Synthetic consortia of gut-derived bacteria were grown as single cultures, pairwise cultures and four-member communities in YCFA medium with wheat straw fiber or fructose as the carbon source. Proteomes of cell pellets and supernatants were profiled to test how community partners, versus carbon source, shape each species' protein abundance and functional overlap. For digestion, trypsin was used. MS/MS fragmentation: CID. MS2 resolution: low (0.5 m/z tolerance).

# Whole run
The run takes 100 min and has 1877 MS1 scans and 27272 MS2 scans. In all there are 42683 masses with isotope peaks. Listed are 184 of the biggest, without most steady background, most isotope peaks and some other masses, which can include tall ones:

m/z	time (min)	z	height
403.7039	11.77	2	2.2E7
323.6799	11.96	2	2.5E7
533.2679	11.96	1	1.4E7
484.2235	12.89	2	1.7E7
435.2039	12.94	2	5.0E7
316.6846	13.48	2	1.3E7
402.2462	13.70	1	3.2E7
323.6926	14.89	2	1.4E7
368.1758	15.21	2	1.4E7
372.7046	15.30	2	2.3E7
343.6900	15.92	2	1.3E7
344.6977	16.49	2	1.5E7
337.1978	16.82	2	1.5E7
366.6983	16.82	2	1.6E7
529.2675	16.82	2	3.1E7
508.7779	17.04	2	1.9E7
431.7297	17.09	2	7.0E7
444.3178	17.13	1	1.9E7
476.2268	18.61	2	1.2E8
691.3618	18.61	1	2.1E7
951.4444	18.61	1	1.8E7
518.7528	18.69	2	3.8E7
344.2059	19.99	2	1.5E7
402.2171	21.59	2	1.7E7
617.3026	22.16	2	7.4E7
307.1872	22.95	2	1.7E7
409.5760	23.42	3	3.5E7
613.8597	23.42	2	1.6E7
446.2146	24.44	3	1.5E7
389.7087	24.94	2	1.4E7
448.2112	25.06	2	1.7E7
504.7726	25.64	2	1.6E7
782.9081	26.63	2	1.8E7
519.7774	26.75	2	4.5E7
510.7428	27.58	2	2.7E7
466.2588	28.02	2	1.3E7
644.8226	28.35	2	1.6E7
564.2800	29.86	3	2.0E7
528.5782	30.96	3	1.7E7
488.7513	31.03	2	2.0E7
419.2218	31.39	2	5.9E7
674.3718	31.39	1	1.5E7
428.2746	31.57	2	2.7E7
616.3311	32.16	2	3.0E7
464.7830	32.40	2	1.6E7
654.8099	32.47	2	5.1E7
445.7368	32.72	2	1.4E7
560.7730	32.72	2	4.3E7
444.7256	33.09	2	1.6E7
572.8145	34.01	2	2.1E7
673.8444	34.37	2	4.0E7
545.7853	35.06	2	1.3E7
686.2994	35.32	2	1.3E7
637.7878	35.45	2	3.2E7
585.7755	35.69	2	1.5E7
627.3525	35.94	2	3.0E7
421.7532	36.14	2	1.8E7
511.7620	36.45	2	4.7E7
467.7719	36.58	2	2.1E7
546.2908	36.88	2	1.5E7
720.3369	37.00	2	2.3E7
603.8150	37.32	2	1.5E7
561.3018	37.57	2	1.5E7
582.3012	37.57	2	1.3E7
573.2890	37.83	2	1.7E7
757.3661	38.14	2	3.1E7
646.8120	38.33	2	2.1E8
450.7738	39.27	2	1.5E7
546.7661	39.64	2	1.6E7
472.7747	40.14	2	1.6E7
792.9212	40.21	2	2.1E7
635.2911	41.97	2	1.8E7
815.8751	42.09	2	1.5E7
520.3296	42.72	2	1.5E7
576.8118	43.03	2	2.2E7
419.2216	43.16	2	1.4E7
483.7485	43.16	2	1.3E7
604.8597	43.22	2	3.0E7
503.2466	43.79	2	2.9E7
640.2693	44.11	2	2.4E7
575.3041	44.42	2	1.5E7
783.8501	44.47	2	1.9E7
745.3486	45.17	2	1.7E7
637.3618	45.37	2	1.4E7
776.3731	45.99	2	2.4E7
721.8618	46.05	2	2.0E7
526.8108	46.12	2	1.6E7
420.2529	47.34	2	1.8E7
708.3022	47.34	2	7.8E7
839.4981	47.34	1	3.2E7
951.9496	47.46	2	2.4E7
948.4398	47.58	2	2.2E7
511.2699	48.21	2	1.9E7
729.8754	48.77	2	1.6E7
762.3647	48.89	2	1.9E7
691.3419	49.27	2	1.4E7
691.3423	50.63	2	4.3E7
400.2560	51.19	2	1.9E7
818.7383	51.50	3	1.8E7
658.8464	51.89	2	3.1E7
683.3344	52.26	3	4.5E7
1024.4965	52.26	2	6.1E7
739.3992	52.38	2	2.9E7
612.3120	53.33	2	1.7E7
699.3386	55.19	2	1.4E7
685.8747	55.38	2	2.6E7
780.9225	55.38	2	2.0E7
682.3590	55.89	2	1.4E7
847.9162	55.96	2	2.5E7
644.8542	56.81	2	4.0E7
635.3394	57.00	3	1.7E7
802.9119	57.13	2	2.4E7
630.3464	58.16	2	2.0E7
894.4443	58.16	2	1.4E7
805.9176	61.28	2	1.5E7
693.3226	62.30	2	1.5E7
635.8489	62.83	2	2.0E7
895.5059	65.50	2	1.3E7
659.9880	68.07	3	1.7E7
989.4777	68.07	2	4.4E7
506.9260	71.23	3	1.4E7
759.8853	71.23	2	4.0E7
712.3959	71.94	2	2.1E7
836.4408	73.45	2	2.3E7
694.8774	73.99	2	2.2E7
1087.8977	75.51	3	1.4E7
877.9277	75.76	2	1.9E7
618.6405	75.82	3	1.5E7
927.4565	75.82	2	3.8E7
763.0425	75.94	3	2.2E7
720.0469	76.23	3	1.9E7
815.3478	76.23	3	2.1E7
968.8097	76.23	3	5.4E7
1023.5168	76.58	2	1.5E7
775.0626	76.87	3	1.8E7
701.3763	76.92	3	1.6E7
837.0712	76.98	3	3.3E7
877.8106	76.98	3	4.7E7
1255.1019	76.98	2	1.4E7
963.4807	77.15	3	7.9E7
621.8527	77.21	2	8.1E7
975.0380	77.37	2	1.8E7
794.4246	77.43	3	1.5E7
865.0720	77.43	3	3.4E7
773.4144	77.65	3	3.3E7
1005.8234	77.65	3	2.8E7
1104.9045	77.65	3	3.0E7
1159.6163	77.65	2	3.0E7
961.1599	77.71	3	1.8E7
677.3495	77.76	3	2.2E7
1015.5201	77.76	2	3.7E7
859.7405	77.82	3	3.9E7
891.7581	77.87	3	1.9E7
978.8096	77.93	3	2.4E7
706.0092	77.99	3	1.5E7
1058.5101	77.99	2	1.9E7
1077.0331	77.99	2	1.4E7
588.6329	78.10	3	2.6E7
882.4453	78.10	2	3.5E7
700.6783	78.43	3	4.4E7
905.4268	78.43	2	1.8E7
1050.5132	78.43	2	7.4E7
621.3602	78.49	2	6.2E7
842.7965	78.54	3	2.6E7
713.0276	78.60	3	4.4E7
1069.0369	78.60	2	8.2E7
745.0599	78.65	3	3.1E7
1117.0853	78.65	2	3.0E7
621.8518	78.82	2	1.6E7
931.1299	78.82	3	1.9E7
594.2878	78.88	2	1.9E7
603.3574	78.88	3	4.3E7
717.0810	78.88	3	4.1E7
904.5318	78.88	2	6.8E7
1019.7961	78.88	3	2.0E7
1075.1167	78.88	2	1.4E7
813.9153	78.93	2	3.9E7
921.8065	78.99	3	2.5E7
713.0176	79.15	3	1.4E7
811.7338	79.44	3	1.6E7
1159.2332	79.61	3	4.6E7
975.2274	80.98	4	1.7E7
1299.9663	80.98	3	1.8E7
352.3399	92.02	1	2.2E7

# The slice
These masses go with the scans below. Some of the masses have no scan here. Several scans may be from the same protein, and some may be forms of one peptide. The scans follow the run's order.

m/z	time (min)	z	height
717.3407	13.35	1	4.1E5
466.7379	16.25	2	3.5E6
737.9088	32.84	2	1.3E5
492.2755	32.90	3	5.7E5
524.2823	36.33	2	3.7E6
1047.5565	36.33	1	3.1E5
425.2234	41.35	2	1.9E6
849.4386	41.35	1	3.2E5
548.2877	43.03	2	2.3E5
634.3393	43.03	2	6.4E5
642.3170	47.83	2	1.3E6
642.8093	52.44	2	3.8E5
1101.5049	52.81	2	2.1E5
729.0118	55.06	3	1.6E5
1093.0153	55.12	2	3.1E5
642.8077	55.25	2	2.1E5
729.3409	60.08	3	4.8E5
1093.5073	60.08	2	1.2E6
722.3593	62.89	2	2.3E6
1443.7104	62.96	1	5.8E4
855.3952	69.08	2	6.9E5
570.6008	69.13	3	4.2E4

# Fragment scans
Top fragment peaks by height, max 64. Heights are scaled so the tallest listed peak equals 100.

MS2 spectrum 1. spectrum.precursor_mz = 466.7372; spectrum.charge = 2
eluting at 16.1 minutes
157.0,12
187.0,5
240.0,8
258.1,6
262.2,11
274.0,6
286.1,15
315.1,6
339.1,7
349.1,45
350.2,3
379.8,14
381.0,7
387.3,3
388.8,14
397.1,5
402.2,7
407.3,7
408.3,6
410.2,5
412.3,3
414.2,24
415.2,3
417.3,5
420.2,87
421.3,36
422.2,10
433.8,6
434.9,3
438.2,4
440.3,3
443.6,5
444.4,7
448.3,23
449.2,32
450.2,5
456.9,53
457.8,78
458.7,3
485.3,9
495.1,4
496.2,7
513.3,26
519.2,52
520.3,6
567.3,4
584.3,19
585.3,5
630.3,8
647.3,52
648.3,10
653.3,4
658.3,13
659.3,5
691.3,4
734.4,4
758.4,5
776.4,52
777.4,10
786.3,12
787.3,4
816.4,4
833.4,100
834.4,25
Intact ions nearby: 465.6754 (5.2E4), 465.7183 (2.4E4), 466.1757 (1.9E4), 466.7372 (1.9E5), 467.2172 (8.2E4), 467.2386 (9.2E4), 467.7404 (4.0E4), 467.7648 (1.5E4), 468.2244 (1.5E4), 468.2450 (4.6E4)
Assignments:
262.2,y2+ +DK
349.1,y3+ +S
420.2,y4+ +A
519.2,y5+ +V
647.3,y6+ +Q
776.4,y7+ +E
388.8,y7++
833.4,y8+ +G
157.0,b2+ +VG
286.1,b3+ +E
414.2,b4+ +Q
513.3,b5+ +V
584.3,b6+ +A
786.3,b8+ +SD
402.2,y4-H2O+
630.3,y6-NH3+
379.8,y7-H2O++
816.4,y8-NH3+
397.1,b4-NH3+
495.1,b5-H2O+
496.2,b5-NH3+
567.3,b6-NH3+
653.3,b7-H2O+
258.1,a3+
485.3,a5+
457.8,precursor-H2O++
350.2,y3+ isotope
415.2,b4+ isotope
520.3,y5+ isotope
585.3,b6+ isotope
648.3,y6+ isotope
777.4,y7+ isotope
787.3,b8+ isotope
834.4,y8+ isotope
Proposed peptides:
#1 VGEQVASDK: 0.99

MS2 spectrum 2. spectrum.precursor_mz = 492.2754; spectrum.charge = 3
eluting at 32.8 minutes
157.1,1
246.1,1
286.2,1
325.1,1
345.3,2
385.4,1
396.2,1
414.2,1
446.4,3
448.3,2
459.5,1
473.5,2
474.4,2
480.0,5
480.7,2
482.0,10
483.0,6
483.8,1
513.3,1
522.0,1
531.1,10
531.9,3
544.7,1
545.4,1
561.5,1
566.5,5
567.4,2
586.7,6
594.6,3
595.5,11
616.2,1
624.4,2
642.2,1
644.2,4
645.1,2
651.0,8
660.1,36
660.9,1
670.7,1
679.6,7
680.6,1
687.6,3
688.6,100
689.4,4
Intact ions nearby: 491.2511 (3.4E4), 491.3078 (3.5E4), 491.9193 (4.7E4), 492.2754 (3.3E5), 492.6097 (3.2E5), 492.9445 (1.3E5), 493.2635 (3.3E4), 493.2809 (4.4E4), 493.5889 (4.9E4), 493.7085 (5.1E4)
Assignments:
345.3,y6++
446.4,y8++ +SD
482.0,y9++ +A
531.1,y10++ +V
595.5,y11++ +Q
660.1,y12++ +E
688.6,y13++ +G
651.0,y12-H2O++
Proposed peptides:
#1 VGEQVASDKLTISK: 0.99

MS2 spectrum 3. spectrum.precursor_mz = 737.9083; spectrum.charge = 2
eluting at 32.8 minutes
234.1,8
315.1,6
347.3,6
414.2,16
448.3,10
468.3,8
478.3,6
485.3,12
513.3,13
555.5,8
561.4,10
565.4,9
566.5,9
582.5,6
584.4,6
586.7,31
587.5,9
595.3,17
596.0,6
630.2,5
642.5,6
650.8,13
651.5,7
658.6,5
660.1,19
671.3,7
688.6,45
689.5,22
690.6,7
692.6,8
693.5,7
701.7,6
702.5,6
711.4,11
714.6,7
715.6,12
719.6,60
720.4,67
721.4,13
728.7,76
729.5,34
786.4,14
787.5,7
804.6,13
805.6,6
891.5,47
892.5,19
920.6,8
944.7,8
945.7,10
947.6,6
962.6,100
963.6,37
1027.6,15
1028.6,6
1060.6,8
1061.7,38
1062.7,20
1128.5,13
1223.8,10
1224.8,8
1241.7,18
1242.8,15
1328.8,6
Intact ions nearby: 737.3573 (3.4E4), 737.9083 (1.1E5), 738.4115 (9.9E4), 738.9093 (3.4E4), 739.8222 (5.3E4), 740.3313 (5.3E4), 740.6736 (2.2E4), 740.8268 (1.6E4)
Same neutral mass as scan 2, at another charge and at about the same time. The peaks in common include scan 2's y11++, y12++ and y13++.
Assignments:
234.1,y2+ +SK
347.3,y3+ +I
448.3,y4+ +T
561.4,y5+ +L
689.5,y6+ +K
804.6,y7+ +D
891.5,y8+ +S
962.6,y9+ +A
1061.7,y10+ +V
595.3,y11++ +Q
660.1,y12++ +E
688.6,y13++ +G
414.2,b4+
513.3,b5+ +V
584.4,b6+ +A
671.3,b7+ +S
786.4,b8+ +D
1027.6,b10+ +KL
1128.5,b11+ +T
1241.7,b12+ +I
1328.8,b13+ +S
944.7,y9-H2O+
485.3,a5+
728.7,precursor-H2O++
690.6,y6+ isotope
805.6,y7+ isotope
892.5,y8+ isotope
963.6,y9+ isotope
1028.6,b10+ isotope
1062.7,y10+ isotope
1242.8,b12+ isotope
Proposed peptides:
#1 VGEQVASDKLTISK: 0.99

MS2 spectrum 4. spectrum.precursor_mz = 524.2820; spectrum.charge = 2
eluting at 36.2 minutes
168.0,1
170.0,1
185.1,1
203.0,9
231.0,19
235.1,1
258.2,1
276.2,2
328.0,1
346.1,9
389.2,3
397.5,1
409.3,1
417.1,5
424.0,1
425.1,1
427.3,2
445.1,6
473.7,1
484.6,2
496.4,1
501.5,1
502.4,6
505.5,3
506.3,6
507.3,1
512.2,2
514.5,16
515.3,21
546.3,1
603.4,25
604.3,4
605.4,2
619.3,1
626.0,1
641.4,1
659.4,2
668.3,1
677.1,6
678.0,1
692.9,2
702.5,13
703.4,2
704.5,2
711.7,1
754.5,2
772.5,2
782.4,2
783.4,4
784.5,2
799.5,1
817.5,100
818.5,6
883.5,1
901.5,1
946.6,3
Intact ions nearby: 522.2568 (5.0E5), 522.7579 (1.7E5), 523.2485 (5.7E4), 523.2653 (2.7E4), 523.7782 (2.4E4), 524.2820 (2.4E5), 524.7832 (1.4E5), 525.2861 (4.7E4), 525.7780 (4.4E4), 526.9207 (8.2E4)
Assignments:
276.2,y2+ +EK
389.2,y3+ +I
502.4,y4+ +L
603.4,y5+ +T
702.5,y6+ +V
817.5,y7+ +D
946.6,y8+ +E
231.0,b2+ +TE
346.1,b3+ +D
445.1,b4+ +V
772.5,b7+ +TLI
754.5,b7-H2O+
203.0,a2+
417.1,a4+
515.3,precursor-H2O++
604.3,y5+ isotope
703.4,y6+ isotope
818.5,y7+ isotope
Proposed peptides:
#1 TEDVTLIEK: 0.99

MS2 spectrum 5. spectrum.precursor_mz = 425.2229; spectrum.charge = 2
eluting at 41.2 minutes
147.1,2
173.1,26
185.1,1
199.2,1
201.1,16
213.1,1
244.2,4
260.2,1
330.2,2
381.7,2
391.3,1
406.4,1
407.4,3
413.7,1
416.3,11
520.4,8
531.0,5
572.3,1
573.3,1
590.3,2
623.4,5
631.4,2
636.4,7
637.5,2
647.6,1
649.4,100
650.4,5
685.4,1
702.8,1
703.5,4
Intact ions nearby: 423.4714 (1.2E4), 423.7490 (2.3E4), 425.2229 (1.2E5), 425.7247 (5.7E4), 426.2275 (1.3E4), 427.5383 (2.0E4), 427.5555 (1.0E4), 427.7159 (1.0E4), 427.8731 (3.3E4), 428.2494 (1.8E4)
Assignments:
520.4,y4+
649.4,y5+ +E
381.7,y6++ +L
201.1,b2+ +SL
703.5,b6+
173.1,a2+
416.3,precursor-H2O++
650.4,y5+ isotope
Proposed peptides:
#1 SLEEMIK: 0.98

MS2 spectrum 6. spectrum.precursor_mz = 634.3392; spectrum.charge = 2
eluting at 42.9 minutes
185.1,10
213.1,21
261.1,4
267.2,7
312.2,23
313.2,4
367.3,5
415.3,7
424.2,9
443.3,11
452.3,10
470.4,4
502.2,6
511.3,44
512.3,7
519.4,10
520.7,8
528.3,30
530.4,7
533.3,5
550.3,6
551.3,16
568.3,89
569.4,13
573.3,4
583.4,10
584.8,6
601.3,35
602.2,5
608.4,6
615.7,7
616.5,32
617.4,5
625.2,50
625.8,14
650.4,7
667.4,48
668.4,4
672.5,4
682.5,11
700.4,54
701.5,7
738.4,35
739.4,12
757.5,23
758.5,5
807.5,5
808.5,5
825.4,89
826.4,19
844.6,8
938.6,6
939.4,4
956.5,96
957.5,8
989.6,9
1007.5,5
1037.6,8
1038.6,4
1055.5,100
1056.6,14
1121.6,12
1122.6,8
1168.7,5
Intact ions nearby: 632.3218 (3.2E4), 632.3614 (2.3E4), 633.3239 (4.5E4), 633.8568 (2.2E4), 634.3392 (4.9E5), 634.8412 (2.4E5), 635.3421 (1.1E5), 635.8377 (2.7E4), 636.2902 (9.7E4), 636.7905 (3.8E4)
Assignments:
261.1,y2+ +NK
424.2,y3+ +Y
511.3,y4+ +S
568.3,y5+ +G
667.4,y6+ +V
738.4,y7+ +A
825.4,y8+ +S
956.5,y9+ +M
1055.5,y10+ +V
528.3,y10++
1168.7,y11+ +L
584.8,y11++
213.1,b2+ +VL
312.2,b3+ +V
443.3,b4+ +M
530.4,b5+ +S
601.3,b6+ +A
700.4,b7+ +V
757.5,b8+ +G
844.6,b9+ +S
1007.5,b10+ +Y
1121.6,b11+ +N
550.3,y5-H2O+
551.3,y5-NH3+
650.4,y6-NH3+
807.5,y8-H2O+
938.6,y9-H2O+
519.4,y10-H2O++
583.4,b6-H2O+
682.5,b7-H2O+
989.6,b10-H2O+
185.1,a2+
415.3,a4+
502.2,a5+
573.3,a6+
672.5,a7+
625.2,precursor-H2O++
569.4,y5+ isotope
602.2,b6+ isotope
668.4,y6+ isotope
701.5,b7+ isotope
758.5,b8+ isotope
957.5,y9+ isotope
1056.6,y10+ isotope
1122.6,b11+ isotope
Proposed peptides:
#1 VLVMSAVGSYNK: 0.99

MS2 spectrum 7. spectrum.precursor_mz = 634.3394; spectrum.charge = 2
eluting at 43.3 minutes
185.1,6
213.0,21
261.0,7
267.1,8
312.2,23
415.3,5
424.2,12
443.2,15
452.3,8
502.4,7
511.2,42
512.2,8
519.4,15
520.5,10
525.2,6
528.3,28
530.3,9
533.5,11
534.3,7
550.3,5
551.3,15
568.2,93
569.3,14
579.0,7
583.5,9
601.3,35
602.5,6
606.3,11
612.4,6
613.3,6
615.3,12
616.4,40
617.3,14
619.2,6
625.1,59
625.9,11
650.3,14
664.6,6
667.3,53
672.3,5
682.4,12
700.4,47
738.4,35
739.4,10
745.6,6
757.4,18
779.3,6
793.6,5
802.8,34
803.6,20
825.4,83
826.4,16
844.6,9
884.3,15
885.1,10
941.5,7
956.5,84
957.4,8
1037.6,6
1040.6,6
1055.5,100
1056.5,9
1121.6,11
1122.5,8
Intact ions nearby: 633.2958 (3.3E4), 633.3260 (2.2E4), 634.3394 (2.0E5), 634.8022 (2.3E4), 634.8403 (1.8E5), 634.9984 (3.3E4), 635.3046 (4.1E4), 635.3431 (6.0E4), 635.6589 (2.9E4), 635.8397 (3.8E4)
Same precursor as scan 6 and at about the same time. Recurring here: that scan's y4+, y5+, y6+, y7+, y8+, y9+, y10+ and y10++.
Assignments:
261.0,y2+ +NK
424.2,y3+ +Y
511.2,y4+ +S
568.2,y5+ +G
667.3,y6+ +V
738.4,y7+ +A
825.4,y8+ +S
956.5,y9+ +M
1055.5,y10+ +V
528.3,y10++
213.0,b2+ +VL
312.2,b3+ +V
443.2,b4+ +M
530.3,b5+ +S
601.3,b6+ +A
700.4,b7+ +V
757.4,b8+ +G
844.6,b9+ +S
1121.6,b11+ +YN
550.3,y5-H2O+
551.3,y5-NH3+
650.3,y6-NH3+
1037.6,y10-H2O+
519.4,y10-H2O++
682.4,b7-H2O+
185.1,a2+
415.3,a4+
502.4,a5+
672.3,a7+
625.1,precursor-H2O++
512.2,y4+ isotope
569.3,y5+ isotope
602.5,b6+ isotope
957.4,y9+ isotope
1056.5,y10+ isotope
1122.5,b11+ isotope
Proposed peptides:
#1 VLVMSAVGSYNK: 0.99

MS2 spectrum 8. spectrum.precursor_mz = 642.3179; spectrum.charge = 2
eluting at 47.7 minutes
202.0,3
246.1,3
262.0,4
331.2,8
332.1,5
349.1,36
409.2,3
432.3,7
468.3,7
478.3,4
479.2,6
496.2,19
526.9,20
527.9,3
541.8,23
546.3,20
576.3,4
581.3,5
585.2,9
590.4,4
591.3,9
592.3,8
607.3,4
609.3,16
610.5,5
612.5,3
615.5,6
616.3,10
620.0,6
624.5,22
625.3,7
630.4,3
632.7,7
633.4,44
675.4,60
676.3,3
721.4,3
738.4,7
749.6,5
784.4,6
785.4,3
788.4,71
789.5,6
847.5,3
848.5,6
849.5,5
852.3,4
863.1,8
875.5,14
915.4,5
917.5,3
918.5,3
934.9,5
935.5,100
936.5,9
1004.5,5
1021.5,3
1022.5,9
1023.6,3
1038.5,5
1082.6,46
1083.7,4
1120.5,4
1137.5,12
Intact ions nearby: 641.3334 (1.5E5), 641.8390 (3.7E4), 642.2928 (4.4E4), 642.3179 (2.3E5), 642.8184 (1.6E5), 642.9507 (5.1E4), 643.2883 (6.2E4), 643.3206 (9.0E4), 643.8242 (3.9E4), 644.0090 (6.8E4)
Assignments:
246.1,y2+ +VK
432.3,y4+ +GE
546.3,y5+ +N
675.4,y6+ +E
788.4,y7+ +I
935.5,y8+ +F
1082.6,y9+ +F
541.8,y9++
585.2,y10++ +S
202.0,b2+ +NS
349.1,b3+ +F
496.2,b4+ +F
609.3,b5+ +I
738.4,b6+ +E
852.3,b7+ +N
1038.5,b9+ +GE
1137.5,b10+ +V
917.5,y8-H2O+
918.5,y8-NH3+
331.2,b3-H2O+
478.3,b4-H2O+
479.2,b4-NH3+
591.3,b5-H2O+
721.4,b6-NH3+
1021.5,b9-NH3+
1120.5,b10-NH3+
581.3,a5+
633.4,precursor-H2O++
610.5,b5+ isotope
676.3,y6+ isotope
789.5,y7+ isotope
936.5,y8+ isotope
1083.7,y9+ isotope
Proposed peptides:
#1 NSFFIENGEVK: 0.99

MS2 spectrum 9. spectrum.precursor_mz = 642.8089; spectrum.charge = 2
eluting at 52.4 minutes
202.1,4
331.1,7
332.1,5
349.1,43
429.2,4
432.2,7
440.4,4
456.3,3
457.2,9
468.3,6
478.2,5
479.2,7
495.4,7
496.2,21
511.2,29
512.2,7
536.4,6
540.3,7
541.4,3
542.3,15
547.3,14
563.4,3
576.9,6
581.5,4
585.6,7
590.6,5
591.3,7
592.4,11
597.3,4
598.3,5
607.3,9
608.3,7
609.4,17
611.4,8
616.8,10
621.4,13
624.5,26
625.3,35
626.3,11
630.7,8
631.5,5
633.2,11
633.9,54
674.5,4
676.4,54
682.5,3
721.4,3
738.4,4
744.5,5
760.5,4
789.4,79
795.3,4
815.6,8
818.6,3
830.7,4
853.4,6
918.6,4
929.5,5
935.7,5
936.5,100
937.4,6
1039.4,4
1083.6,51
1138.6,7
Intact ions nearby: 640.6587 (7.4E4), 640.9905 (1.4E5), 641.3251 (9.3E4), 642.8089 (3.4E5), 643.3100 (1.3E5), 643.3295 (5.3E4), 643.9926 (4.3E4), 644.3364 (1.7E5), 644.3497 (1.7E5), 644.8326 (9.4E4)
Relative to scan 8, the neutral mass is about 0.98 Da heavier. Recurring here: that scan's b2+, b3+, b4+, b5+, b6+, y4+ and y9++.
Assignments:
432.2,y4+
547.3,y5+ +N[Deamidated]
676.4,y6+ +E
789.4,y7+ +I
936.5,y8+ +F
1083.6,y9+ +F
542.3,y9++
202.1,b2+ +NS
349.1,b3+ +F
496.2,b4+ +F
609.4,b5+ +I
738.4,b6+ +E
853.4,b7+ +N[Deamidated]
1039.4,b9+ +GE
1138.6,b10+ +V
918.6,y8-H2O+
331.1,b3-H2O+
478.2,b4-H2O+
479.2,b4-NH3+
591.3,b5-H2O+
592.4,b5-NH3+
721.4,b6-NH3+
468.3,a4+
633.9,precursor-H2O++
937.4,y8+ isotope
Proposed peptides:
#1 NSFFIEN[Deamidated]GEVK: 0.99

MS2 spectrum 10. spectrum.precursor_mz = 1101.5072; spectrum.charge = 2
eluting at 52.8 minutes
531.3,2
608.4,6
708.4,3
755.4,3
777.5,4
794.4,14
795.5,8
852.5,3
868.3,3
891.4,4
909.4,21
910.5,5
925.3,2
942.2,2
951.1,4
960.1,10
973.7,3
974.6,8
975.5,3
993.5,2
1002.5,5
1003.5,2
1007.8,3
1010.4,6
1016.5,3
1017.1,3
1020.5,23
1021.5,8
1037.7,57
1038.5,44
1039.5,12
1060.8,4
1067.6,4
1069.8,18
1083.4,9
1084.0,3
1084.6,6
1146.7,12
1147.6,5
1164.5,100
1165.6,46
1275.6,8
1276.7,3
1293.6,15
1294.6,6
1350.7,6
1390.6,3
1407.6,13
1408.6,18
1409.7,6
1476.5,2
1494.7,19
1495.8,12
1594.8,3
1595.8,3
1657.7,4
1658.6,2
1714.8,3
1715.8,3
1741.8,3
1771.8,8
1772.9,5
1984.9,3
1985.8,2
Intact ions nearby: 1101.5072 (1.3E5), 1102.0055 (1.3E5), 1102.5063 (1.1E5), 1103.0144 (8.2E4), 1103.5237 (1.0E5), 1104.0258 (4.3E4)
Assignments:
608.4,y6+
794.4,y8+ +GE
1067.6,y11+ +GTN[Deamidated]
1164.5,y12+ +P
1350.7,y14+ +GE
1407.6,y15+ +G
1494.7,y16+ +S
1657.7,y17+ +Y
1714.8,y18+ +G
1771.8,y19+ +G
960.1,y20++ +M[Oxidation]
1016.5,y21++ +I
708.4,b7+
852.5,b9+ +SG
1408.6,b15+
1594.8,b17+ +GE
1741.8,b18+ +F
1984.9,b21+ +SGV
993.5,y10-NH3+
1146.7,y12-H2O+
1020.5,b11-H2O+
909.4,y9+ or b10+
1293.6,y13+ or b14+
1165.6,y12+ isotope
1409.7,b15+ isotope
1495.8,y16+ isotope
1595.8,b17+ isotope
1658.6,y17+ isotope
1715.8,y18+ isotope
1772.9,y19+ isotope
1985.8,b21+ isotope
Proposed peptides:
#1 GLIM[Oxidation]GGYSGGEPGTN[Deamidated]GEFSGVAK: 0.85

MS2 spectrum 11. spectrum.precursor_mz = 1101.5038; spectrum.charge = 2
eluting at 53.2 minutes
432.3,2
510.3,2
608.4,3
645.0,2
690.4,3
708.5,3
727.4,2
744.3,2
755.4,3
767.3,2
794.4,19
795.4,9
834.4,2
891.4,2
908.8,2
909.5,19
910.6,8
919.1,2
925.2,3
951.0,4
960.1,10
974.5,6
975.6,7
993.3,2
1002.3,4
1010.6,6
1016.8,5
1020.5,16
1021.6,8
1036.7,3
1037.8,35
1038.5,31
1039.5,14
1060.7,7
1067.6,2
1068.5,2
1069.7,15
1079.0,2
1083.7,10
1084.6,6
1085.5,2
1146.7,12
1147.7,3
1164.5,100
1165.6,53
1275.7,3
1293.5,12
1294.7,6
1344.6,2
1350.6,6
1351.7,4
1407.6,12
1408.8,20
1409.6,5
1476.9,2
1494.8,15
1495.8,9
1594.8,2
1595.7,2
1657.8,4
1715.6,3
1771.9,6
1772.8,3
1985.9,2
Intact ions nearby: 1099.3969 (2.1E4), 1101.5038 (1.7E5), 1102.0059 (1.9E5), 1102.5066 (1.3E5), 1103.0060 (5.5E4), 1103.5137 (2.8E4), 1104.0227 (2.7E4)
Same precursor as scan 10 and at about the same time. Recurring here: scan 10's y12+, y14+, y15+, y16+, y17+, y19+, y20++ and y21++.
Assignments:
608.4,y6+
794.4,y8+ +GE
1010.6,y10+ +TN[Deamidated]
1067.6,y11+ +G
1164.5,y12+ +P
1350.6,y14+ +GE
1407.6,y15+ +G
1494.8,y16+ +S
1657.8,y17+ +Y
1771.9,y19+ +GG
960.1,y20++ +M[Oxidation]
1016.8,y21++ +I
708.5,b7+
1408.8,b15+
1594.8,b17+ +GE
1146.7,y12-H2O+
1476.9,y16-H2O+
951.0,y20-H2O++
690.4,b7-H2O+
834.4,b9-H2O+
1020.5,b11-H2O+
909.5,b10+ or y9+
1293.5,b14+ or y13+
1021.6,b11-H2O+ isotope
1165.6,y12+ isotope
1351.7,y14+ isotope
1409.6,b15+ isotope
1495.8,y16+ isotope
1595.7,b17+ isotope
1772.8,y19+ isotope
Proposed peptides:
#1 GLIM[Oxidation]GGYSGGEPGTN[Deamidated]GEFSGVAK: 0.90

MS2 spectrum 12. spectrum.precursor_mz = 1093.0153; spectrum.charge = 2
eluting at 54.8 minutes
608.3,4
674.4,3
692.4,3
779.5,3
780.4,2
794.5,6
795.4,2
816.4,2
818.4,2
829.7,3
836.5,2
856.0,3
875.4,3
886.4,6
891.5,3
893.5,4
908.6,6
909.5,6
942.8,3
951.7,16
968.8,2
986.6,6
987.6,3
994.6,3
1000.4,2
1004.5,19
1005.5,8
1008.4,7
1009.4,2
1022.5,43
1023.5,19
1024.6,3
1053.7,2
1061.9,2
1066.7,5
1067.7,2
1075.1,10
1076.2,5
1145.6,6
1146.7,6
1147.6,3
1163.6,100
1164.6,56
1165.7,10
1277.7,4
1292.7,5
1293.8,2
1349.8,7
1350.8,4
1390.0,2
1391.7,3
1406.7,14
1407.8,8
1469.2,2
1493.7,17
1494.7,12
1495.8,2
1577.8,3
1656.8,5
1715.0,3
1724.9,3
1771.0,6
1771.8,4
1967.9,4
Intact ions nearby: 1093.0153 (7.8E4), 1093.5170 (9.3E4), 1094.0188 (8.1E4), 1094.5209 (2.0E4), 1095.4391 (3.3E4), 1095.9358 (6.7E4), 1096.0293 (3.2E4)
Relative to scan 11, the neutral mass is about 16.98 Da lighter. Recurring here: scan 11's y6+ and y8+. Shifted by that mass, divided by the ion's charge: scan 11's b15+ to 1391.7, b17+ to 1577.8, y20++ to 951.7.
Assignments:
608.3,y6+
794.5,y8+ +GE
908.6,y9+ +N
1066.7,y11+ +GT
1163.6,y12+ +P
1292.7,y13+ +E
1349.8,y14+ +G
1406.7,y15+ +G
1493.7,y16+ +S
1656.8,y17+ +Y
1771.0,y19+ +GG
951.7,y20++ +M
692.4,b7+
779.5,b8+ +S
836.5,b9+ +G
893.5,b10+ +G
1022.5,b11+ +E
1277.7,b14+ +PGT
1391.7,b15+ +N
1577.8,b17+ +GE
1724.9,b18+ +F
1967.9,b21+ +SGV
891.5,y9-NH3+
1145.6,y12-H2O+
674.4,b7-H2O+
818.4,b9-H2O+
875.4,b10-H2O+
1004.5,b11-H2O+
795.4,y8+ isotope
1005.5,b11-H2O+ isotope
1023.5,b11+ isotope
1067.7,y11+ isotope
1164.6,y12+ isotope
1293.8,y13+ isotope
1350.8,y14+ isotope
1407.8,y15+ isotope
1494.7,y16+ isotope
1771.8,y19+ isotope
Proposed peptides:
#1 GLIMGGYSGGEPGTNGEFSGVAK: 0.99

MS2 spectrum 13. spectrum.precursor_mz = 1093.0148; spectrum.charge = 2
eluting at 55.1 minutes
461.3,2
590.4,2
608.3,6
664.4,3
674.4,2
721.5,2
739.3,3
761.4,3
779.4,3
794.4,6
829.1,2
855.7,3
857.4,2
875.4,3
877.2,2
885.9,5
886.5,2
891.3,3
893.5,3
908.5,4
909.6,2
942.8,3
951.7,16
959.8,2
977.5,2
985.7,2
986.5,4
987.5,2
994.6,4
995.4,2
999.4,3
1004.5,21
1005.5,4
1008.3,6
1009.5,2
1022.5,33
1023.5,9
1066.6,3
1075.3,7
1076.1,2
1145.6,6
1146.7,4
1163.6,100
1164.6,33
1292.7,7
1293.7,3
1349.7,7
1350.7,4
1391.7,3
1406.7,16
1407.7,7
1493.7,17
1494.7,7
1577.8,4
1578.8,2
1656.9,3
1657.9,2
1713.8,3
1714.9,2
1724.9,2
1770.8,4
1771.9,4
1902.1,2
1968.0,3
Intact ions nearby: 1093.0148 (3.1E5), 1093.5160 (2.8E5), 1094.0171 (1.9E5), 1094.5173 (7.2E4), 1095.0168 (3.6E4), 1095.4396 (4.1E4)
Same precursor as scan 12 and at about the same time. The peaks in common include scan 12's y12+, y13+, y14+, y15+, y16+, y17+, y19+ and y20++.
Assignments:
461.3,y5+
608.3,y6+ +F
794.4,y8+ +GE
908.5,y9+ +N
1066.6,y11+ +GT
1163.6,y12+ +P
1292.7,y13+ +E
1349.7,y14+ +G
1406.7,y15+ +G
1493.7,y16+ +S
1656.9,y17+ +Y
1713.8,y18+ +G
857.4,y18++
1770.8,y19+ +G
885.9,y19++
951.7,y20++ +M
779.4,b8+
893.5,b10+ +GG
1022.5,b11+ +E
1391.7,b15+
1577.8,b17+ +GE
1724.9,b18+ +F
1968.0,b21+ +SGV
590.4,y6-H2O+
1145.6,y12-H2O+
674.4,b7-H2O+
761.4,b8-H2O+
875.4,b10-H2O+
1004.5,b11-H2O+
664.4,a7+
994.6,a11+
909.6,y9+ isotope
1023.5,b11+ isotope
1164.6,y12+ isotope
1293.7,y13+ isotope
1350.7,y14+ isotope
1407.7,y15+ isotope
1494.7,y16+ isotope
1578.8,b17+ isotope
1657.9,y17+ isotope
1714.9,y18+ isotope
1771.9,y19+ isotope
Proposed peptides:
#1 GLIMGGYSGGEPGTNGEFSGVAK: 0.99

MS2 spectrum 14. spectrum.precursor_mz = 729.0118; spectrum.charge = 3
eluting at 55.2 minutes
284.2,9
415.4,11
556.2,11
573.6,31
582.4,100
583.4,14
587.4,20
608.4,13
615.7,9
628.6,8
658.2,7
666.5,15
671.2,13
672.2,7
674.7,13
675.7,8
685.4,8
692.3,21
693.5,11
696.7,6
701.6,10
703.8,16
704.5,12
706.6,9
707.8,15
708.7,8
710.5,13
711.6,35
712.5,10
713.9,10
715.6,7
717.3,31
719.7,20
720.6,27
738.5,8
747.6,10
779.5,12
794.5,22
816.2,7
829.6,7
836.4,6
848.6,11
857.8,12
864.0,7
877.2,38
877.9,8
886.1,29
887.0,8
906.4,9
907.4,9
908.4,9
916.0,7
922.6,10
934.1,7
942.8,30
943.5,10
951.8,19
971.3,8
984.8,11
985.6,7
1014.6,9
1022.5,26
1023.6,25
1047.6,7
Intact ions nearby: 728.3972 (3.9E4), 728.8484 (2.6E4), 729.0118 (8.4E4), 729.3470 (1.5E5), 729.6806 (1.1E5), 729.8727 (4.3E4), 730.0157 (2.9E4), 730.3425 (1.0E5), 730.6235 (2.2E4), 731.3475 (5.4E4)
Same neutral mass as scan 13, at another charge and at about the same time. Shared peaks include that scan's b8+, b11+, y6+, y8+, y9+, y18++, y19++ and y20++.
Assignments:
608.4,y6+
794.5,y8+ +GE
908.4,y9+ +N
582.4,y12++ +PGT
747.6,y16++
857.8,y18++ +GY
886.1,y19++ +G
951.8,y20++ +M
284.2,b3+ +GLI
415.4,b4+ +M
692.3,b7+ +GGY
779.5,b8+ +S
836.4,b9+ +G
1022.5,b11+ +GE
906.4,b19++
984.8,b21++ +GV
573.6,y12-H2O++
877.2,y19-H2O++
693.5,b7+ isotope
Proposed peptides:
#1 GLIMGGYSGGEPGTNGEFSGVAK: 0.90

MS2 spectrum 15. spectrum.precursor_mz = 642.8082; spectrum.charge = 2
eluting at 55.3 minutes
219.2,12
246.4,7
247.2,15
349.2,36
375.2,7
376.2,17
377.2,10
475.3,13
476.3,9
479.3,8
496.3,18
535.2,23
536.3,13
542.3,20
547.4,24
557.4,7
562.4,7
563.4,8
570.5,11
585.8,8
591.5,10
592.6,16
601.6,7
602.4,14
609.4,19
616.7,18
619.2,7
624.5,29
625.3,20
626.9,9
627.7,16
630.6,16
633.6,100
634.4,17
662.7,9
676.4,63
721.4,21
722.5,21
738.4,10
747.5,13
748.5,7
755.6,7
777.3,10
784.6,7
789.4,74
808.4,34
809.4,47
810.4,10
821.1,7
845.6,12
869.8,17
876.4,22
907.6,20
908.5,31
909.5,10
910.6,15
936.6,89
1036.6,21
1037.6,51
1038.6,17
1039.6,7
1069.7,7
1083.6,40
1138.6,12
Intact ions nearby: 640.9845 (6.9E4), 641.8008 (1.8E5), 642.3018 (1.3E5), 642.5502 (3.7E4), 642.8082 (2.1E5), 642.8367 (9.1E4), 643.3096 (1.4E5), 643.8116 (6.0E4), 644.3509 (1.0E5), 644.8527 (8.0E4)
Same precursor as scan 9, but 3 min later. Recurring here: scan 9's b6+, b10+, y5+, y6+, y7+, y8+, y9+ and y9++.
Assignments:
246.4,y2+ +VK
375.2,y3+ +E
547.4,y5+ +N[Deamidated]G
676.4,y6+ +E
789.4,y7+ +I
936.6,y8+ +F
1083.6,y9+ +F
542.3,y9++
349.2,b3+ +NSF
496.3,b4+ +F
609.4,b5+ +I
738.4,b6+ +E
910.6,b8+ +N[Deamidated]G
1138.6,b10+ +EV
479.3,b4-NH3+
721.4,b6-NH3+
633.6,precursor-H2O++
Proposed peptides:
#1 NSFFIEN[Deamidated]GEVK: 0.85

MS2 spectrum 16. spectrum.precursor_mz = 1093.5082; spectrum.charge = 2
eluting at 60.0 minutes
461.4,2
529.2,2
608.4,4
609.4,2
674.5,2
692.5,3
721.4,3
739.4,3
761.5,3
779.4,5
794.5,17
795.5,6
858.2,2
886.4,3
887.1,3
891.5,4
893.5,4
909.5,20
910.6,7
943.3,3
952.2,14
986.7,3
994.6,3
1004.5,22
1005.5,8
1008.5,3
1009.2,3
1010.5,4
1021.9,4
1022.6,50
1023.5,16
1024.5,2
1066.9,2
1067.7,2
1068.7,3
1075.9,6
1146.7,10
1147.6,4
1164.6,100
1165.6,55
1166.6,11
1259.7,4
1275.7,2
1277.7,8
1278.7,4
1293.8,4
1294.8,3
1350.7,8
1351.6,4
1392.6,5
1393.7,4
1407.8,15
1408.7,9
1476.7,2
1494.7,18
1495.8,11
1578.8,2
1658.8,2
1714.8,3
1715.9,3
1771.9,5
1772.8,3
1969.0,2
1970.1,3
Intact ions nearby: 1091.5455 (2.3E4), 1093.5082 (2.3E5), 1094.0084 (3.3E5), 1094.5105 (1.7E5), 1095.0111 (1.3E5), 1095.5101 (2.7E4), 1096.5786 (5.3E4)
Against scan 12, this peptide measures about 0.99 Da heavier. The peaks in common include that scan's b7+, b8+, b10+, b11+, b14+, y6+, y8+ and y20++.
Assignments:
461.4,y5+
608.4,y6+ +F
794.5,y8+ +GE
909.5,y9+ +N[Deamidated]
1010.5,y10+ +T
1164.6,y12+ +PG
1293.8,y13+ +E
1350.7,y14+ +G
1407.8,y15+ +G
1494.7,y16+ +S
1714.8,y18+ +GY
1771.9,y19+ +G
952.2,y20++ +M
1008.5,y21++ +I
529.2,b6+
692.5,b7+ +Y
779.4,b8+ +S
893.5,b10+ +GG
1022.6,b11+ +E
1277.7,b14+ +PGT
1392.6,b15+ +N[Deamidated]
1578.8,b17+ +GE
1969.0,b21+
891.5,y9-H2O+
1146.7,y12-H2O+
1275.7,y13-H2O+
1476.7,y16-H2O+
674.5,b7-H2O+
761.5,b8-H2O+
1004.5,b11-H2O+
1259.7,b14-H2O+
994.6,a11+
609.4,y6+ isotope
795.5,y8+ isotope
910.6,y9+ isotope
1023.5,b11+ isotope
1165.6,y12+ isotope
1278.7,b14+ isotope
1294.8,y13+ isotope
1351.6,y14+ isotope
1393.7,b15+ isotope
1408.7,y15+ isotope
1495.8,y16+ isotope
1715.9,y18+ isotope
1772.8,y19+ isotope
1970.1,b21+ isotope
Proposed peptides:
#1 GLIMGGYSGGEPGTN[Deamidated]GEFSGVAK: 0.98

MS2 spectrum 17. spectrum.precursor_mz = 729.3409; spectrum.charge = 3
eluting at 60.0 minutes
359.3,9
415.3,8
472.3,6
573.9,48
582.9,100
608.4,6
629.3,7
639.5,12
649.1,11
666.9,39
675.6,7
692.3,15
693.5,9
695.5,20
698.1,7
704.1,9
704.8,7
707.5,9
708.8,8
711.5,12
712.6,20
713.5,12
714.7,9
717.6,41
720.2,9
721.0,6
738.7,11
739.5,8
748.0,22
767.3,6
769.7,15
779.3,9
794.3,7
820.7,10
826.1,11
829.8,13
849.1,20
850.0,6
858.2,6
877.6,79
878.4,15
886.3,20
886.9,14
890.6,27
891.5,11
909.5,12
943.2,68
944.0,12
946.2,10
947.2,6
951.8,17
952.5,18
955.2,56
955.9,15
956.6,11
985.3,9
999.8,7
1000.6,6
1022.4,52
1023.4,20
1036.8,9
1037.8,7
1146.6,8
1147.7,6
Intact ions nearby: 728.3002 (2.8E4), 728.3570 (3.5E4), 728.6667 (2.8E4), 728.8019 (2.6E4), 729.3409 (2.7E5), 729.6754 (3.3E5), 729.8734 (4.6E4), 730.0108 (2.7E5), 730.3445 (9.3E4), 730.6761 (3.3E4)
The same neutral mass as scan 16, at another charge and at about the same time. Shared peaks include scan 16's b7+, b8+, b11+, y6+, y8+, y9+ and y20++.
Assignments:
608.4,y6+
794.3,y8+ +GE
909.5,y9+ +N[Deamidated]
582.9,y12++ +PGT
748.0,y16++
829.8,y17++ +Y
858.2,y18++ +G
886.3,y19++ +G
951.8,y20++ +M
415.3,b4+
472.3,b5+ +G
692.3,b7+ +GY
779.3,b8+ +S
1022.4,b11+ +GGE
639.5,b14++ +PGT
985.3,b21++
573.9,y12-H2O++
666.9,y14-H2O++
877.6,y19-H2O++
1023.4,b11+ isotope
Proposed peptides:
#1 GLIMGGYSGGEPGTN[Deamidated]GEFSGVAK: 0.95

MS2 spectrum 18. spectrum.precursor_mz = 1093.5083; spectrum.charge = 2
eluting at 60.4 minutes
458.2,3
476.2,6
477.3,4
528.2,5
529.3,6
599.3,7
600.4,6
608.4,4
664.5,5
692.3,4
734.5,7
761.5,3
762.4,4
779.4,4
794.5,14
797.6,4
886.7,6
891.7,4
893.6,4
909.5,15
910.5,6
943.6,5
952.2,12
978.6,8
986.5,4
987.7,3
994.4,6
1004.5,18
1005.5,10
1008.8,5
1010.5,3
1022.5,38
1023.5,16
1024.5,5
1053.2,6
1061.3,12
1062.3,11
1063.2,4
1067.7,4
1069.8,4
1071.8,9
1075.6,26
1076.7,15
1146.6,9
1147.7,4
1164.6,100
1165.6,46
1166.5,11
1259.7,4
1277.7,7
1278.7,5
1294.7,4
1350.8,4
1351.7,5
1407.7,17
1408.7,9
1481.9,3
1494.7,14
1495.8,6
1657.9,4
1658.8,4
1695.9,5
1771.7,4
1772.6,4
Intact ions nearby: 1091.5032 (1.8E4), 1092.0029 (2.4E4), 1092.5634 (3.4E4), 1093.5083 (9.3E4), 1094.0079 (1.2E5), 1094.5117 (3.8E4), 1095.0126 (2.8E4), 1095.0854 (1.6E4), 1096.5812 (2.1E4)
The same precursor as scan 16 and at about the same time. Recurring here: that scan's y8+, y9+, y10+, y12+, y14+, y15+, y16+ and y20++.
Assignments:
608.4,y6+
794.5,y8+ +GE
909.5,y9+ +N[Deamidated]
1010.5,y10+ +T
1067.7,y11+ +G
1164.6,y12+ +P
1350.8,y14+ +GE
1407.7,y15+ +G
1494.7,y16+ +S
1657.9,y17+ +Y
952.2,y20++ +MGG
529.3,b6+
692.3,b7+ +Y
779.4,b8+ +S
893.6,b10+ +GG
1022.5,b11+ +E
1277.7,b14+ +PGT
1146.6,y12-H2O+
761.5,b8-H2O+
762.4,b8-NH3+
1004.5,b11-H2O+
1259.7,b14-H2O+
664.5,a7+
910.5,y9+ isotope
1005.5,b11-H2O+ isotope
1023.5,b11+ isotope
1165.6,y12+ isotope
1278.7,b14+ isotope
1408.7,y15+ isotope
1495.8,y16+ isotope
1658.8,y17+ isotope
Proposed peptides:
#1 GLIMGGYSGGEPGTN[Deamidated]GEFSGVAK: 0.98

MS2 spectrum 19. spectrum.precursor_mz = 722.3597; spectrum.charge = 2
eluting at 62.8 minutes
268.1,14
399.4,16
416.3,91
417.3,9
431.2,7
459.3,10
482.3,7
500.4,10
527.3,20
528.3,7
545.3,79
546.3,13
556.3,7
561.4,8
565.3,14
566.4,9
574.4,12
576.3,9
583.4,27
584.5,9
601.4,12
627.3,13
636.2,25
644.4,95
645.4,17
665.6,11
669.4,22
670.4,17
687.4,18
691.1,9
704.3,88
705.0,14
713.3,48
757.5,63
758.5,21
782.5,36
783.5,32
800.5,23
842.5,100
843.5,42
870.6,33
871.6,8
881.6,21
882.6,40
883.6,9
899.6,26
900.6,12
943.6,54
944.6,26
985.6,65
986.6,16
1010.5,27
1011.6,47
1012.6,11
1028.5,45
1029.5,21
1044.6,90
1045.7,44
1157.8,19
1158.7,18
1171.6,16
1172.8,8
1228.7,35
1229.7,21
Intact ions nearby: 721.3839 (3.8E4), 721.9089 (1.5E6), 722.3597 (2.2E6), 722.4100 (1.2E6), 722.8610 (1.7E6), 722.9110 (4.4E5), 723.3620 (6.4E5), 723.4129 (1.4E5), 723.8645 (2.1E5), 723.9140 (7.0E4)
Assignments:
416.3,y4+
545.3,y5+ +E
644.4,y6+ +V
757.5,y7+ +I
870.6,y8+ +L
985.6,y9+ +D
1171.6,y10+ +W
1228.7,y11+ +G
665.6,y12++ +T
459.3,b4+
574.4,b5+ +D
687.4,b6+ +L
800.5,b7+ +I
899.6,b8+ +V
1028.5,b9+ +E
527.3,y5-H2O+
556.3,b5-H2O+
669.4,b6-H2O+
881.6,b8-H2O+
1010.5,b9-H2O+
1011.6,b9-NH3+
431.2,a4+
713.3,precursor-H2O++
417.3,y4+ isotope
546.3,y5+ isotope
645.4,y6+ isotope
758.5,y7+ isotope
871.6,y8+ isotope
900.6,b8+ isotope
986.6,y9+ isotope
1012.6,b9-NH3+ isotope
1029.5,b9+ isotope
1172.8,y10+ isotope
1229.7,y11+ isotope
Proposed peptides:
#1 NTGWDLIVEPGDK: 0.99

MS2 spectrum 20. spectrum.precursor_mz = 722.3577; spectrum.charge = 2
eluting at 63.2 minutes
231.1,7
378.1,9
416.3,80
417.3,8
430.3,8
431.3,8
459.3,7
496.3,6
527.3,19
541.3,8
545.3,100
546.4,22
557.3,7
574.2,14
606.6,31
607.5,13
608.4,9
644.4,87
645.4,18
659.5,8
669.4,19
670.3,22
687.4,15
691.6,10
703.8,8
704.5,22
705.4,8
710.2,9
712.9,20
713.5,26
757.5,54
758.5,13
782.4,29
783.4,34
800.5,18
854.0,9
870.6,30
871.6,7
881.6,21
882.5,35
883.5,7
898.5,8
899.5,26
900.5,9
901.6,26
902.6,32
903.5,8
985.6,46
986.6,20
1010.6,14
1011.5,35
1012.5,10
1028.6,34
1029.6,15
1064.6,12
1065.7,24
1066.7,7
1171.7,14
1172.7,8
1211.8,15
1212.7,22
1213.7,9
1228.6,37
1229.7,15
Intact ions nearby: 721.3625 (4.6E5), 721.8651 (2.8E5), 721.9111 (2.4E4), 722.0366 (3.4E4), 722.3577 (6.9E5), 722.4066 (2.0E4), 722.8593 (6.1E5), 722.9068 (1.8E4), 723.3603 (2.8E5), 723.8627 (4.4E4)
Same precursor as scan 19 and at about the same time. Recurring here: that scan's y4+, y5+, y6+, y7+, y8+, y9+, y10+ and y11+.
Assignments:
416.3,y4+
545.3,y5+ +E
644.4,y6+ +V
757.5,y7+ +I
870.6,y8+ +L
985.6,y9+ +D
1171.7,y10+ +W
1228.6,y11+ +G
459.3,b4+
574.2,b5+ +D
687.4,b6+ +L
800.5,b7+ +I
899.5,b8+ +V
1028.6,b9+ +E
527.3,y5-H2O+
557.3,b5-NH3+
669.4,b6-H2O+
670.3,b6-NH3+
782.4,b7-H2O+
783.4,b7-NH3+
881.6,b8-H2O+
882.5,b8-NH3+
1010.6,b9-H2O+
1011.5,b9-NH3+
431.3,a4+
659.5,a6+
713.5,precursor-H2O++
417.3,y4+ isotope
546.4,y5+ isotope
645.4,y6+ isotope
758.5,y7+ isotope
883.5,b8-NH3+ isotope
900.5,b8+ isotope
986.6,y9+ isotope
1012.5,b9-NH3+ isotope
1029.6,b9+ isotope
1172.7,y10+ isotope
1229.7,y11+ isotope
Proposed peptides:
#1 NTGWDLIVEPGDK: 0.99

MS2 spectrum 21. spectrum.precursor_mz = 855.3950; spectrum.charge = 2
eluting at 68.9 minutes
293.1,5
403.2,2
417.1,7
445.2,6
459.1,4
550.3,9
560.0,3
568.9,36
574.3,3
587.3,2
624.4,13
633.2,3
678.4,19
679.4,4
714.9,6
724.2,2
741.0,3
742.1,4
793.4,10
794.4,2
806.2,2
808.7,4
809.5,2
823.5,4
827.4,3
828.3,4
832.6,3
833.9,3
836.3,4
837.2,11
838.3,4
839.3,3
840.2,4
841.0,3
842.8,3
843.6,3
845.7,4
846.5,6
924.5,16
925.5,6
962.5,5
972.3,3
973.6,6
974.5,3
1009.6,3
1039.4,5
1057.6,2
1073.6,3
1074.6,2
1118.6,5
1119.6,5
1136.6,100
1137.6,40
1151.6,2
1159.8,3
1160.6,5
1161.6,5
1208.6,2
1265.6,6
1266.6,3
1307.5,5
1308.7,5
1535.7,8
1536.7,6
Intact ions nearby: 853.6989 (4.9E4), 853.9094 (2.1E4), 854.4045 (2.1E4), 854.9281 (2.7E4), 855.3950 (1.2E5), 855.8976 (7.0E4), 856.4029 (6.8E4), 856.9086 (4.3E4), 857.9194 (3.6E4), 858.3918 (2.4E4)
Assignments:
403.2,y3+ +IDR
550.3,y4+ +F
678.4,y5+ +K
793.4,y6+ +D
924.5,y7+ +M
1039.4,y8+ +D
1136.6,y9+ +P
568.9,y9++
1265.6,y10+ +E
714.9,y11++ +Y
445.2,b4+
574.3,b5+ +E
1160.6,b10+
1307.5,b11+ +F
1535.7,b13+ +ID
1118.6,y9-H2O+
624.4,y10-H2O++
417.1,a4+
846.5,precursor-H2O++
679.4,y5+ isotope
794.4,y6+ isotope
925.5,y7+ isotope
1137.6,y9+ isotope
1266.6,y10+ isotope
1536.7,b13+ isotope
Proposed peptides:
#1 [Gln->pyro-Glu]-QGLYEPDMDKFIDR: 0.99

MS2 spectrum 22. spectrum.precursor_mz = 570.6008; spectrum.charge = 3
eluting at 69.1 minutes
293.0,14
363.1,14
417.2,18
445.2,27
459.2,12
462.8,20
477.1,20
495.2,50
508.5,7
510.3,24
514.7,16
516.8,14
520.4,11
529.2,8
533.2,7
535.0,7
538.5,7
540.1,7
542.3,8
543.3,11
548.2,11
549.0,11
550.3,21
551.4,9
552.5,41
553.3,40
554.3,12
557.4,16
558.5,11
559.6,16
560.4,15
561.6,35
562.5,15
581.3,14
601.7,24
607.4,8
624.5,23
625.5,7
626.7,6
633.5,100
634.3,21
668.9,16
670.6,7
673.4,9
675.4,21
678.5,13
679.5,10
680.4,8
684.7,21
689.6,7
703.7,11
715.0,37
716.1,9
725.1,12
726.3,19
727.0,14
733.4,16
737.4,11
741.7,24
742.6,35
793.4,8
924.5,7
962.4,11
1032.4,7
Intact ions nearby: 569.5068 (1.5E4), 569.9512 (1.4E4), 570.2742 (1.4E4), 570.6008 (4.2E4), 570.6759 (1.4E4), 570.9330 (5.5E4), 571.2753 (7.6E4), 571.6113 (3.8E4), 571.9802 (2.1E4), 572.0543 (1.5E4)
Same neutral mass as scan 21, at another charge and at about the same time. The peaks in common include scan 21's b4+, y4+, y5+, y6+, y7+ and y11++.
Assignments:
550.3,y4+
678.5,y5+ +K
793.4,y6+ +D
924.5,y7+ +M
462.8,y7++
520.4,y8++ +D
633.5,y10++ +EP
715.0,y11++ +Y
477.1,y11+++
445.2,b4+
459.2,b8++
1032.4,b9+ +D
516.8,b9++
533.2,y4-NH3+
551.4,y4+ isotope
Proposed peptides:
#1 [Gln->pyro-Glu]-QGLYEPDMDKFIDR: 0.98

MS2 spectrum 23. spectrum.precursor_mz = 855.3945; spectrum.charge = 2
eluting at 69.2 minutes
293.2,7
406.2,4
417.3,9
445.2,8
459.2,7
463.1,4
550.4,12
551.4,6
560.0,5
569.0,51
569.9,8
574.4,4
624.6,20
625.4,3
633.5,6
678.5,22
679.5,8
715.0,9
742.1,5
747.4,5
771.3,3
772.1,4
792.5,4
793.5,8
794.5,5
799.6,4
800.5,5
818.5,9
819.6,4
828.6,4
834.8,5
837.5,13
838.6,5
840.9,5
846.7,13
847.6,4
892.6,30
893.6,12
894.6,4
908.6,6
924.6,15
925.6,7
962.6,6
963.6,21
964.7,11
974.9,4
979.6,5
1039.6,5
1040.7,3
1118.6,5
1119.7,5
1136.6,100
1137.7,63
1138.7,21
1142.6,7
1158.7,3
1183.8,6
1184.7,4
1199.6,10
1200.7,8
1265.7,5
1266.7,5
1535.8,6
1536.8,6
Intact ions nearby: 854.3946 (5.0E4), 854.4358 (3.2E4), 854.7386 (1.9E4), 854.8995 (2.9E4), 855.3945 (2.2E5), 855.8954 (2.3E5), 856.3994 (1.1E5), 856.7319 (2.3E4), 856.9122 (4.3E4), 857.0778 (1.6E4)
The same precursor as scan 21 and at about the same time. Shared peaks include scan 21's y5+, y6+, y7+, y8+, y9+, y9++, y10+ and y11++.
Assignments:
550.4,y4+
678.5,y5+ +K
793.5,y6+ +D
924.6,y7+ +M
1039.6,y8+ +D
1136.6,y9+ +P
569.0,y9++
1265.7,y10+ +E
633.5,y10++
715.0,y11++ +Y
445.2,b4+
574.4,b5+ +E
1535.8,b13+
1118.6,y9-H2O+
624.6,y10-H2O++
1142.6,b10-H2O+
417.3,a4+
846.7,precursor-H2O++
679.5,y5+ isotope
794.5,y6+ isotope
925.6,y7+ isotope
1040.7,y8+ isotope
1137.7,y9+ isotope
1536.8,b13+ isotope
Proposed peptides:
#1 [Gln->pyro-Glu]-QGLYEPDMDKFIDR: 0.99

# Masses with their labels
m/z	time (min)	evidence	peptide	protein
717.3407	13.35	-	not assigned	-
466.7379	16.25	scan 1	VGEQVASDK	PmbA protein (A0A1M5WJE8)
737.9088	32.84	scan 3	VGEQVASDKLTISK	PmbA protein (A0A1M5WJE8)
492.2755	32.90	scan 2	VGEQVASDKLTISK	PmbA protein (A0A1M5WJE8)
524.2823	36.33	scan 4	TEDVTLIEK	PmbA protein (A0A1M5WJE8)
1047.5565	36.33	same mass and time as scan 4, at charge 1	TEDVTLIEK	PmbA protein (A0A1M5WJE8)
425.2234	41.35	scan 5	SLEEMIK	PmbA protein (A0A1M5WJE8)
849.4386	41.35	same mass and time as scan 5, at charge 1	SLEEMIK	PmbA protein (A0A1M5WJE8)
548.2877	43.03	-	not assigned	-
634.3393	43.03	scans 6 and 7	VLVMSAVGSYNK	PmbA protein (A0A1M5WJE8)
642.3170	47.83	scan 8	NSFFIENGEVK	PmbA protein (A0A1M5WJE8)
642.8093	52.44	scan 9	NSFFIEN[Deamidated]GEVK	PmbA protein (A0A1M5WJE8)
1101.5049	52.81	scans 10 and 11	GLIM[Oxidation]GGYSGGEPGTN[Deamidated]GEFSGVAK	PmbA protein (A0A1M5WJE8)
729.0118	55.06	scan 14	GLIMGGYSGGEPGTNGEFSGVAK	PmbA protein (A0A1M5WJE8)
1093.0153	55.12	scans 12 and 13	GLIMGGYSGGEPGTNGEFSGVAK	PmbA protein (A0A1M5WJE8)
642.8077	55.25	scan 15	NSFFIEN[Deamidated]GEVK	PmbA protein (A0A1M5WJE8)
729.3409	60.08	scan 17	GLIMGGYSGGEPGTN[Deamidated]GEFSGVAK	PmbA protein (A0A1M5WJE8)
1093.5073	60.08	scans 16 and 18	GLIMGGYSGGEPGTN[Deamidated]GEFSGVAK	PmbA protein (A0A1M5WJE8)
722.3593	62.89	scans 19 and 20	NTGWDLIVEPGDK	PmbA protein (A0A1M5WJE8)
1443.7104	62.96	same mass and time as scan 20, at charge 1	NTGWDLIVEPGDK	PmbA protein (A0A1M5WJE8)
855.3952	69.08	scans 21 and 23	[Gln->pyro-Glu]-QGLYEPDMDKFIDR	PmbA protein (A0A1M5WJE8)
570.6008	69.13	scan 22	[Gln->pyro-Glu]-QGLYEPDMDKFIDR	PmbA protein (A0A1M5WJE8)

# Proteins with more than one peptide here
- Scans 1, 2, 3, 4, 5, 6, 7, 8, 9, 10, 11, 12, 13, 14, 15, 16, 17, 18, 19, 20, 21, 22 and 23: 9 peptides of PmbA protein (SAMN02745229_01035, A0A1M5WJE8, Butyrivibrio fibrisolvens). These scans cover residues 109-122, 137-148, 264-277, 297-305, 328-347 and 352-385 of its 432 residues.